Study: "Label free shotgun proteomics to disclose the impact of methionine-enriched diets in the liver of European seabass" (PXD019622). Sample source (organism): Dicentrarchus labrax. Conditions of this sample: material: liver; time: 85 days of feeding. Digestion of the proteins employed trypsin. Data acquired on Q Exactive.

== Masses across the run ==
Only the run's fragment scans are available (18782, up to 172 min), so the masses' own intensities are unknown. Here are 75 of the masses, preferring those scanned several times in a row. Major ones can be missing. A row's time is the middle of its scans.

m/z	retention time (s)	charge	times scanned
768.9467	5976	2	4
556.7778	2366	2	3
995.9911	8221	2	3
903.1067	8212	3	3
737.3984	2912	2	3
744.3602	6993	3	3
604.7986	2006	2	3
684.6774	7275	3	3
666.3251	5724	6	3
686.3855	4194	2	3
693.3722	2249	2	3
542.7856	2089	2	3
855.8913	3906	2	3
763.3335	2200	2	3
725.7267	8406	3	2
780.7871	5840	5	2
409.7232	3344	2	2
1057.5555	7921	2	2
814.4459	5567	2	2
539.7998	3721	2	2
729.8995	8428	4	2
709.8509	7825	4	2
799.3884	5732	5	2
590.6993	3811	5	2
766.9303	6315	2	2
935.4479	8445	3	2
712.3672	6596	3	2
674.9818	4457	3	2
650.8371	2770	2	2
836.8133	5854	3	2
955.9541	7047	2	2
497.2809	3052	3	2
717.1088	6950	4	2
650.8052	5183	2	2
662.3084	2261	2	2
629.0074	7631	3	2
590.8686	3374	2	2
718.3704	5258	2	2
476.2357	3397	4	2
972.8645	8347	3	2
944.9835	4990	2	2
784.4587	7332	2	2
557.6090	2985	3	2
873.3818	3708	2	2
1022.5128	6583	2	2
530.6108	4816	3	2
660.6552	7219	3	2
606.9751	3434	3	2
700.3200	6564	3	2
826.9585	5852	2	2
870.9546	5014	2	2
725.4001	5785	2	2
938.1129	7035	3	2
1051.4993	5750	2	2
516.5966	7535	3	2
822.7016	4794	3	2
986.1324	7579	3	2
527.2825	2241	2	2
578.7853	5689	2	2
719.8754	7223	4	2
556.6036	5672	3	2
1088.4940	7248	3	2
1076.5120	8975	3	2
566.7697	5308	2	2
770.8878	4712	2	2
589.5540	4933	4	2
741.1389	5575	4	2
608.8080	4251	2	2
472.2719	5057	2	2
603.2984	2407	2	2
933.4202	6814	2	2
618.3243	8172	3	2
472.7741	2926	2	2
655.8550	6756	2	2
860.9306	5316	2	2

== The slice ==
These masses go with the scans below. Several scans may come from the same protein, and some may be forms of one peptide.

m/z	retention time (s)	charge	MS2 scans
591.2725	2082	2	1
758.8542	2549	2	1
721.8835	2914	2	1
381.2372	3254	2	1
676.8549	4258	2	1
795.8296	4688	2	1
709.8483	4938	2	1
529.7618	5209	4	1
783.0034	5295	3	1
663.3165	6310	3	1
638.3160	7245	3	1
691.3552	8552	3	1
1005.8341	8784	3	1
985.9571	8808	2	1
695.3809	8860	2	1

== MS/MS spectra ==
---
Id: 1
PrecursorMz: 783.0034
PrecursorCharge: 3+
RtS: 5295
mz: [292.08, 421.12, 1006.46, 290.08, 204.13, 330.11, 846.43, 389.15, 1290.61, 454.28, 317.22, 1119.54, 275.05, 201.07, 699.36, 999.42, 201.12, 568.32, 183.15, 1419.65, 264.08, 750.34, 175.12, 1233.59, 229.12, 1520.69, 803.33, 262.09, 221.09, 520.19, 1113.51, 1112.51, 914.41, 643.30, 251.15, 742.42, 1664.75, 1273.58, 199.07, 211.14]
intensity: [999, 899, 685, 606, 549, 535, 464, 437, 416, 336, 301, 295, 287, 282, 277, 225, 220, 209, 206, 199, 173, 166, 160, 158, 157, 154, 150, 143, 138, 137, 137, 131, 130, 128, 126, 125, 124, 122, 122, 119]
Fragment matches:
204.13	y2 +GK
317.22	y3 +I
454.28	y4 +H
568.32	y5 +N
699.36	y6 +M
846.43	y7 +F
1006.46	y8 +C(+57.02)
1119.54	y9 +L
1233.59	y10 +N
1290.61	y11 +G
1419.65	y12 +E
1520.69	y13 +T
1664.75	y15 +GS
914.41	y16++ +Y
292.08	b2 +MC(+57.02)
421.12	b3 +E
520.19	b4 +V
1273.58	y11-NH3
264.08	a2
201.12	internal-EV-CO
221.09	internal-YG
229.12	internal-EV
251.15	internal-HI
262.09	internal-C(+57.02)E-CO
290.08	internal-C(+57.02)E
389.15	internal-C(+57.02)EV
Interpretation: MC(+57.02)EVYGSTEGNLC(+57.02)FMNHIGK (99%)

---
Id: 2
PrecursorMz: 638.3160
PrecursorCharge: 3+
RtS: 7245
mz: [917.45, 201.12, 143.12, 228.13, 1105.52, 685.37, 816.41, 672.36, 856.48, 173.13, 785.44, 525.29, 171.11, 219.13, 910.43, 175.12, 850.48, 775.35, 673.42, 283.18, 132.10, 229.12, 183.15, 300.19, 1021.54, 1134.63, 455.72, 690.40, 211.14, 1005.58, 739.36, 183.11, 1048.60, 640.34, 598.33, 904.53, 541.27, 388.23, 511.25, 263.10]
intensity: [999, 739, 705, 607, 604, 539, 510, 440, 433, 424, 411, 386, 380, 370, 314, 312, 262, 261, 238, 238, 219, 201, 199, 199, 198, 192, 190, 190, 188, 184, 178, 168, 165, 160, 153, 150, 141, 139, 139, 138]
Fragment matches: no assignments
Interpretation: no peptide assigned

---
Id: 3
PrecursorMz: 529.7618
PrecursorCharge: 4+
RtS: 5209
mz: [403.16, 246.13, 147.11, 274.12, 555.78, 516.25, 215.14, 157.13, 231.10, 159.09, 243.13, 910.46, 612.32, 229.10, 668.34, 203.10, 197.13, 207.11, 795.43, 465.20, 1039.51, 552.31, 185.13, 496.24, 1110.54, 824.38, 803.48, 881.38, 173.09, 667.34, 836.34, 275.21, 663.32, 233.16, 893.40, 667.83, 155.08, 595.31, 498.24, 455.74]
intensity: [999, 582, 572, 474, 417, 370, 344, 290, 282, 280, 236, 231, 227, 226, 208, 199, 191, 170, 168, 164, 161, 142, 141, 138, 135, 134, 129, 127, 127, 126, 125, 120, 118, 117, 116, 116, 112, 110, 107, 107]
Fragment matches:
147.11	y1 +K
275.21	y2 +K
552.31	y4 +NY
667.34	y5 +D
795.43	y6 +K
910.46	y7 +D
455.74	y7++
1039.51	y8 +E
1110.54	y9 +A
555.78	y9++
612.32	y10++ +L
274.12	b2 +C(+57.02)L
403.16	b3 +E
516.25	b4 +L
663.32	b5 +F
893.40	b7 +TE
667.83	y11-H2O++
498.24	b4-H2O
246.13	a2
157.13	internal-LA-CO
185.13	internal-LA
203.10	internal-TE-CO
215.14	internal-LE-CO
231.10	internal-TE
243.13	internal-LE
Interpretation: C(+57.02)LELFTELAEDKDNYKK (99%)

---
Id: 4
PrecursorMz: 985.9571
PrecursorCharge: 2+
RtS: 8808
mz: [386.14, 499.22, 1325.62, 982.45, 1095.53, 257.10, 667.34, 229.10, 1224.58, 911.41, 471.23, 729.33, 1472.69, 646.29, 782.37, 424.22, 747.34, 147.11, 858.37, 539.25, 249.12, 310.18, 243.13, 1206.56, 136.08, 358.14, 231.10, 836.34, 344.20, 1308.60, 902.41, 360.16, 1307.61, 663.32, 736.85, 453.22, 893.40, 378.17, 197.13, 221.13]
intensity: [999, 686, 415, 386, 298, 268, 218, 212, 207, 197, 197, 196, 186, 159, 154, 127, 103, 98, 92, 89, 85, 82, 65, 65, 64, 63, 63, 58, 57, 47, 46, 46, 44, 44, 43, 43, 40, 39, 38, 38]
Fragment matches:
147.11	y1 +K
310.18	y2 +Y
424.22	y3 +N
539.25	y4 +D
667.34	y5 +K
782.37	y6 +D
911.41	y7 +E
982.45	y8 +A
1095.53	y9 +L
1224.58	y10 +E
1325.62	y11 +T
663.32	y11++
1472.69	y12 +F
736.85	y12++
257.10	b2 +C(+39.99)L
386.14	b3 +E
499.22	b4 +L
646.29	b5 +F
747.34	b6 +T
893.40	y7-H2O
1206.56	y10-H2O
1307.61	y11-H2O
1308.60	y11-NH3
729.33	b6-H2O
858.37	b7-H2O
229.10	a2
358.14	a3
471.23	a4
221.13	internal-FT-CO
231.10	internal-TE
243.13	internal-LE
249.12	internal-FT
360.16	internal-FTE-H2O
378.17	internal-FTE
136.08	Imm-Y
Interpretation: C(+39.99)LELFTELAEDKDNYK (75%)

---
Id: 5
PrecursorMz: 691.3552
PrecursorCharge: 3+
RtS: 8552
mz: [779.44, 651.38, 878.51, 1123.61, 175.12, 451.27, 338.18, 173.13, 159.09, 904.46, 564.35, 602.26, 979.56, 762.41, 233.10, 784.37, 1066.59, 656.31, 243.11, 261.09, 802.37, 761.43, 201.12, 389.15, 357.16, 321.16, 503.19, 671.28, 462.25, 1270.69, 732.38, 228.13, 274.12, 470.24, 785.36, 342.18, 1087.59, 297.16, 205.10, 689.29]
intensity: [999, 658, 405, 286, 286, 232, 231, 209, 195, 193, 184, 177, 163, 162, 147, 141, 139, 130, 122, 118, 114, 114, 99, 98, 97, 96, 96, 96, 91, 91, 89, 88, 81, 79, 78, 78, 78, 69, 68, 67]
Fragment matches:
175.12	y1 +R
338.18	y2 +Y
451.27	y3 +L
564.35	y4 +L
651.38	y5 +S
779.44	y6 +Q
878.51	y7 +V
979.56	y8 +T
1066.59	y9 +S
1123.61	y10 +G
1270.69	y11 +F
261.09	b2 +ME
389.15	b3 +Q
503.19	b4 +N
602.26	b5 +V
689.29	b6 +S
802.37	b7 +L
321.16	y2-NH3
761.43	y6-H2O
762.41	y6-NH3
671.28	b6-H2O
784.37	b7-H2O
233.10	a2
173.13	internal-SL-CO
201.12	internal-SL
205.10	internal-FG
228.13	internal-VQ
243.11	internal-QN
342.18	internal-QNV
Interpretation: MEQNVSLFGSTVQSLLYR (99%)

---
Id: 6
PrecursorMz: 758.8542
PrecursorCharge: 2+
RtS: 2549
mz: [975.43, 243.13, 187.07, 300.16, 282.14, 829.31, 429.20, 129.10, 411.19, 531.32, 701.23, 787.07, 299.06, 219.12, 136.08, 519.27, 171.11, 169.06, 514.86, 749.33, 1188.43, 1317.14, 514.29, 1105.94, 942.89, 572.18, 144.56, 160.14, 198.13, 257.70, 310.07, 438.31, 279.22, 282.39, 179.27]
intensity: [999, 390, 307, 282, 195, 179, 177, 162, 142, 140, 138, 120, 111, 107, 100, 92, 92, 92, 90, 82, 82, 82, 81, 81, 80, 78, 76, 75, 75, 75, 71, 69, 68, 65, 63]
Fragment matches:
519.27	y4
749.33	y6 +DD
975.43	y8 +PE
187.07	b2 +EG
300.16	b3 +L
429.20	b4 +E
129.10	y1-H2O
169.06	b2-H2O
282.14	b3-H2O
411.19	b4-H2O
171.11	internal-GL
243.13	internal-LE
572.18	internal-PEDDD
701.23	internal-PEDDDE
Interpretation: EGLELPEDDDEKK (99%)

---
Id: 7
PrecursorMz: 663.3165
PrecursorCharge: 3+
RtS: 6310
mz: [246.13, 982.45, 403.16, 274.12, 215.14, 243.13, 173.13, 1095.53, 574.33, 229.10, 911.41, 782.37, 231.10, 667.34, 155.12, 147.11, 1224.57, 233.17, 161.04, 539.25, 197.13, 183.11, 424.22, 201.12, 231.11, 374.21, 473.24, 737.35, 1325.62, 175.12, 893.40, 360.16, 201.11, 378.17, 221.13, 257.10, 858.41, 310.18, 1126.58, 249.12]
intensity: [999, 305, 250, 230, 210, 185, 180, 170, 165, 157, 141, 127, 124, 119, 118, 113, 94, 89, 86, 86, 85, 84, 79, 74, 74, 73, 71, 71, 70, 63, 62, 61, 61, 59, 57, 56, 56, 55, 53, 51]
Against scan 3, the neutral mass is about 128.09 Da lighter. Shared peaks include scan 3's b2, b3, b7 and y1. Moved by the same mass: that scan's y4 to 424.22 (y3 here), y5 to 539.25 (y4 here), y6 to 667.34 (y5 here), y7 to 782.37 (y6 here), y8 to 911.41 (y7 here).
Fragment matches:
147.11	y1 +K
310.18	y2 +Y
424.22	y3 +N
539.25	y4 +D
667.34	y5 +K
782.37	y6 +D
911.41	y7 +E
982.45	y8 +A
1095.53	y9 +L
1224.57	y10 +E
1325.62	y11 +T
274.12	b2 +C(+57.02)L
403.16	b3 +E
893.40	b7
246.13	a2
215.14	internal-LE-CO
221.13	internal-FT-CO
231.10	internal-TE
231.11	internal-FT-H2O
243.13	internal-LE
249.12	internal-FT
360.16	internal-FTE-H2O
378.17	internal-FTE
Interpretation: C(+57.02)LELFTELAEDKDNYK (99%)

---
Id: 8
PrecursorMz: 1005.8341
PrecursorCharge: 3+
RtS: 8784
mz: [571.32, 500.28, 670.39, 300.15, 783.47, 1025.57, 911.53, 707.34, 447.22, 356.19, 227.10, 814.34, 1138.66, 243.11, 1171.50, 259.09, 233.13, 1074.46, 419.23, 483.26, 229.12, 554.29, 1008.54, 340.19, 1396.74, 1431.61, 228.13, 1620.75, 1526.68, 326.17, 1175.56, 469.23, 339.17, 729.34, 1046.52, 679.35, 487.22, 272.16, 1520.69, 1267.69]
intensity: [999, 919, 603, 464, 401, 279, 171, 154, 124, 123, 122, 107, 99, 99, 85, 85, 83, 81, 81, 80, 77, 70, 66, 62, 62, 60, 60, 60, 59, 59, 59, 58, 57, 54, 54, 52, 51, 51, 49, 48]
Fragment matches:
500.28	y4
571.32	y5 +A
670.39	y6 +V
783.47	y7 +L
911.53	y8 +Q
1025.57	y9 +N
1138.66	y10 +L
1267.69	y11 +E
1396.74	y12 +E
300.15	b3 +AEV
447.22	b4 +F
707.34	b6 +PY
1046.52	b9 +PEI
1175.56	b10 +E
1520.69	b13 +SEE
483.26	y4-NH3
554.29	y5-NH3
1008.54	y9-NH3
272.16	a3
419.23	a4
679.35	a6
227.10	internal-PE
228.13	internal-LN
229.12	internal-EV
243.11	internal-NQ
259.09	internal-EE
326.17	internal-PVE
340.19	internal-PEI
356.19	internal-LNQ
469.23	internal-PEIE
487.22	internal-PYPE
729.34	internal-PYPEIE
Interpretation: AEVFPYPEIESEEVEELNQLVAPVER (99%)

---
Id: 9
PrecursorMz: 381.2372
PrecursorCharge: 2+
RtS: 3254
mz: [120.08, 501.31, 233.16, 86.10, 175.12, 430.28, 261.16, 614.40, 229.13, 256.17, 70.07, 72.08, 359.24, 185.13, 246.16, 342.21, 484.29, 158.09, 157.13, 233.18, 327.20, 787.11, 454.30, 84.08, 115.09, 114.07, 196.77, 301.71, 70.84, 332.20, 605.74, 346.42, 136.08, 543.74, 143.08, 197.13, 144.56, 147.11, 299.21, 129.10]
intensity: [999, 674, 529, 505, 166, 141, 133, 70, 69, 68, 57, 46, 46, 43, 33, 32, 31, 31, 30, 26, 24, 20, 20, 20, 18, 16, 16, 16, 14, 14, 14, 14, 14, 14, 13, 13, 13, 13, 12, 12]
Fragment matches:
175.12	y1 +R
246.16	y2 +A
359.24	y3 +L
430.28	y4 +A
501.31	y5 +A
614.40	y6 +L
261.16	b2 +FL
332.20	b3 +A
158.09	y1-NH3
229.13	y2-NH3
342.21	y3-NH3
484.29	y5-NH3
233.16	a2
115.09	internal-AA-CO
143.08	internal-AA
157.13	internal-LA-CO
185.13	internal-LA
256.17	internal-LAA
327.20	internal-AALA
86.10	Imm-L/I
120.08	Imm-F
Interpretation: FLAALAR (99%)

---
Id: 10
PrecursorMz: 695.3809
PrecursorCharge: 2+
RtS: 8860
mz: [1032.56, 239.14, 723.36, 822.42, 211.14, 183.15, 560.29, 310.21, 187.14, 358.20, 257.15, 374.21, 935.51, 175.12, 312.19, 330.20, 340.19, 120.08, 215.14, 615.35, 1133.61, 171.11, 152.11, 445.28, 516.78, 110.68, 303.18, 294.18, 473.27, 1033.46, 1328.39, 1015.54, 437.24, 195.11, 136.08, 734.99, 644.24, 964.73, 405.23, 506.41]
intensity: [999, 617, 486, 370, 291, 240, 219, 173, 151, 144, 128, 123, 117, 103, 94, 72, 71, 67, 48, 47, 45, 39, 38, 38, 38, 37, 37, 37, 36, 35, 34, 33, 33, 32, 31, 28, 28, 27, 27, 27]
Fragment matches:
175.12	y1 +R
303.18	y2 +Q
374.21	y3 +A
560.29	y4 +W
723.36	y5 +Y
822.42	y6 +V
935.51	y7 +L
1032.56	y8 +P
516.78	y8++
1133.61	y9 +T
257.15	b2 +(+42.01)-TL
358.20	b3 +T
1015.54	y8-NH3
239.14	b2-H2O
340.19	b3-H2O
437.24	b4-H2O
330.20	a3
183.15	internal-PL-CO
187.14	internal-LT-CO
211.14	internal-PL
215.14	internal-LT
294.18	internal-LTP-H2O
310.21	internal-PLV
312.19	internal-LTP
473.27	internal-PLVY
136.08	Imm-Y
Interpretation: (+42.01)-TLTPLVYWAQR (99%)

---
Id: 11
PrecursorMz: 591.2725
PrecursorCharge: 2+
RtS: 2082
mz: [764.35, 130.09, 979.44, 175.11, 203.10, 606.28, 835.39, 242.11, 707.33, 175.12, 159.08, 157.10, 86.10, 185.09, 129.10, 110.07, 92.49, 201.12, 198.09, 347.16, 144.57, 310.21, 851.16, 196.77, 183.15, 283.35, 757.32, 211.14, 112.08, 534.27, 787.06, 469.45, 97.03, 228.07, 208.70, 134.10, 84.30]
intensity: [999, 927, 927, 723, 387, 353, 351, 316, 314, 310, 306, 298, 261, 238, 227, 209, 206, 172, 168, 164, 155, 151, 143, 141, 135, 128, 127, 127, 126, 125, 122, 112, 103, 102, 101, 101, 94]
Fragment matches:
175.12	y1 +R
606.28	y5
707.33	y6 +T
764.35	y7 +G
835.39	y8 +A
979.44	y10 +GS
203.10	b2 +TT
347.16	b4 +GS
185.09	b2-H2O
242.11	b3-H2O
175.11	a2
159.08	internal-TG
Interpretation: TTGSAGTGGMWR (99%)

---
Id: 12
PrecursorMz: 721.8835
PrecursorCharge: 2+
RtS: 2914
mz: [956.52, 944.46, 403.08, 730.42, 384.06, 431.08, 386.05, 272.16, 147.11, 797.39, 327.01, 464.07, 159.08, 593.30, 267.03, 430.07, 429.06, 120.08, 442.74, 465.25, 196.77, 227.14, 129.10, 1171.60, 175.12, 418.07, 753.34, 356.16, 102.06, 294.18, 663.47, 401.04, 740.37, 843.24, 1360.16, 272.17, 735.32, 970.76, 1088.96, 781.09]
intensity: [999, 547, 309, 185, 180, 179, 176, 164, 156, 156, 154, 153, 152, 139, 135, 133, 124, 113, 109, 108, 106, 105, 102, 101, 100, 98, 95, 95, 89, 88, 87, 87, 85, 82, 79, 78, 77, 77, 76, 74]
Fragment matches:
175.12	y1 +R
730.42	y7
956.52	y9 +PE
1171.60	y11 +SQ
159.08	b2 +SA
272.16	b3 +L
753.34	b8-NH3
102.06	Imm-E
Interpretation: SALSQPEGSVQAIR (90%)

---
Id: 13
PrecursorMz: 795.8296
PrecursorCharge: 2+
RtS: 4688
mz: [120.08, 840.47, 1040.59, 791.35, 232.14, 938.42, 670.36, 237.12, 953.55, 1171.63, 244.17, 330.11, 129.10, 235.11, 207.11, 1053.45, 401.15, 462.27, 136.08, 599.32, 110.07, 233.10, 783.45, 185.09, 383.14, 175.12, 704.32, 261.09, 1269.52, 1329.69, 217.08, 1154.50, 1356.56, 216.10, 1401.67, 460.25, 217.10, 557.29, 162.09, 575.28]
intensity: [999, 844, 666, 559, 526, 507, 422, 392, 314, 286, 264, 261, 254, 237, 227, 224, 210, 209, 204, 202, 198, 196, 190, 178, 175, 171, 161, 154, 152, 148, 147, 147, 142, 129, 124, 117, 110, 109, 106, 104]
Fragment matches:
175.12	y1 +R
232.14	y2 +G
460.25	y4 +LD
575.28	y5 +D
704.32	y6 +E
791.35	y7 +S
938.42	y8 +F
1053.45	y9 +D
1154.50	y10 +T
1269.52	y11 +D
1356.56	y12 +S
235.11	b2 +FS
217.10	b2-H2O
207.11	a2
217.08	internal-DT
120.08	Imm-F
Interpretation: FSSDTDFSEDLDGR (99%)

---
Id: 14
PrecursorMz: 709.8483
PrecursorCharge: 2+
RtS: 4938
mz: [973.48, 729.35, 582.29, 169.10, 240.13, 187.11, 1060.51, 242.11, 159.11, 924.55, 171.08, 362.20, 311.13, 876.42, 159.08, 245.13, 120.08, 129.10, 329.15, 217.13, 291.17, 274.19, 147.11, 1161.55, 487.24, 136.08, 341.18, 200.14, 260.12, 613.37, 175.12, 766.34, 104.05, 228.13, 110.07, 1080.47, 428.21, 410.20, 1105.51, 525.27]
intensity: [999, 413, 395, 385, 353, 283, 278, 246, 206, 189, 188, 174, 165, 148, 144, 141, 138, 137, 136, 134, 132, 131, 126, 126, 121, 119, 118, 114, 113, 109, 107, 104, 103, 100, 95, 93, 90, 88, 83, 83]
Fragment matches:
147.11	y1 +K
291.17	y3 +GS
362.20	y4 +A
525.27	y5 +Y
582.29	y6 +G
729.35	y7 +F
876.42	y8 +F
973.48	y9 +P
487.24	y9++
1060.51	y10 +S
1161.55	y11 +T
187.11	b2 +VS
129.10	y1-H2O
169.10	b2-H2O
240.13	b3-H2O
341.18	b4-H2O
428.21	b5-H2O
159.11	a2
159.08	internal-SA
217.13	internal-PF-CO
242.11	internal-SAT-H2O
245.13	internal-PF
260.12	internal-SAT
120.08	Imm-F
136.08	Imm-Y
Interpretation: VSATSPFFGYAGSK (99%)

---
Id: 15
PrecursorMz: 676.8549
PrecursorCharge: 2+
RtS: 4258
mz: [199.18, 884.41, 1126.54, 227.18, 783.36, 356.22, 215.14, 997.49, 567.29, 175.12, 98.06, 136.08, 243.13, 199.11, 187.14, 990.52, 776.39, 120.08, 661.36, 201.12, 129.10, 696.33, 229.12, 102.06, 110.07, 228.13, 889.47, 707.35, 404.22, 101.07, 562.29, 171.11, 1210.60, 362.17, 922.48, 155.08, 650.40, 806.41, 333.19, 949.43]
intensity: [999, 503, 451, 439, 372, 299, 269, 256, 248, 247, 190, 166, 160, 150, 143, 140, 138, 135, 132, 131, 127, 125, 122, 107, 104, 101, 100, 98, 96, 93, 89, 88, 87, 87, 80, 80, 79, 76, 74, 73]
Fragment matches:
175.12	y1 +R
333.19	y3 +AS
404.22	y4 +A
567.29	y5 +Y
696.33	y6 +E
783.36	y7 +S
884.41	y8 +T
997.49	y9 +L
1126.54	y10 +E
227.18	b2 +LI
356.22	b3 +E
199.18	a2
187.14	internal-LT-CO
215.14	internal-LT
243.13	internal-IE
102.06	Imm-E
136.08	Imm-Y
Interpretation: LIELTSEYAASR (99%)

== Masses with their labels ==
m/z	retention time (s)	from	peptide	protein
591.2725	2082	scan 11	TTGSAGTGGMWR	sec61b
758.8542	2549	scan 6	EGLELPEDDDEKK	a variant or close relative of Heat shock protein 90, alpha (cytosolic), class B member 1 (A0A8C4IHT6)
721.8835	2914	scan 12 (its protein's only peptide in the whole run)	SALSQPEGSVQAIR	dars2 (rests on one peptide)
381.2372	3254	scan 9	FLAALAR	MN-Alpha2 (A0A1L6V006)
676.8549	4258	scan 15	LIELTSEYAASR	acad9
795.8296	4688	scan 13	FSSDTDFSEDLDGR	stag2b
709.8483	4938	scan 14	VSATSPFFGYAGSK	long-chain-fatty-acid--CoA ligase (A0A8P4GLC7)
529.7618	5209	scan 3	C(+57.02)LELFTELAEDKDNYKK	a variant or close relative of Heat shock protein 90, alpha (cytosolic), class B member 1 (A0A8C4IHT6)
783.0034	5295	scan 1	MC(+57.02)EVYGSTEGNLC(+57.02)FMNHIGK	long-chain-fatty-acid--CoA ligase (A0A8P4GLC7)
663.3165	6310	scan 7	C(+57.02)LELFTELAEDKDNYK	a variant or close relative of Heat shock protein 90, alpha (cytosolic), class B member 1 (A0A8C4IHT6)
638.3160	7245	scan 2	unknown	-
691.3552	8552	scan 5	MEQNVSLFGSTVQSLLYR	acad9
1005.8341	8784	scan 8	AEVFPYPEIESEEVEELNQLVAPVER	acad9
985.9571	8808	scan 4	C(+39.99)LELFTELAEDKDNYK (uncertain)	a variant or close relative of Heat shock protein 90, alpha (cytosolic), class B member 1 (A0A8C4IHT6), if the peptide is right
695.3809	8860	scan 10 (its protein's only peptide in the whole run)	(+42.01)-TLTPLVYWAQR	hacd3 (rests on one peptide)

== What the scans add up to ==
- Scans 1 and 14: 2 peptides of long-chain-fatty-acid--CoA ligase (A0A8P4GLC7). These scans cover residues 374-393 and 438-451 of its 629 residues.
- Scans 3, 6 and 7: 3 peptides of Heat shock protein 90, alpha (cytosolic), class B member 1 (A0A8C4IHT6) or of its close relatives. Scan 4 may belong here too.
- Scans 5, 8 and 15: 3 peptides of Complex I assembly factor ACAD9, mitochondrial (acad9, A0A8C4E509). These scans cover residues 68-93, 334-345 and 517-534 of its 637 residues.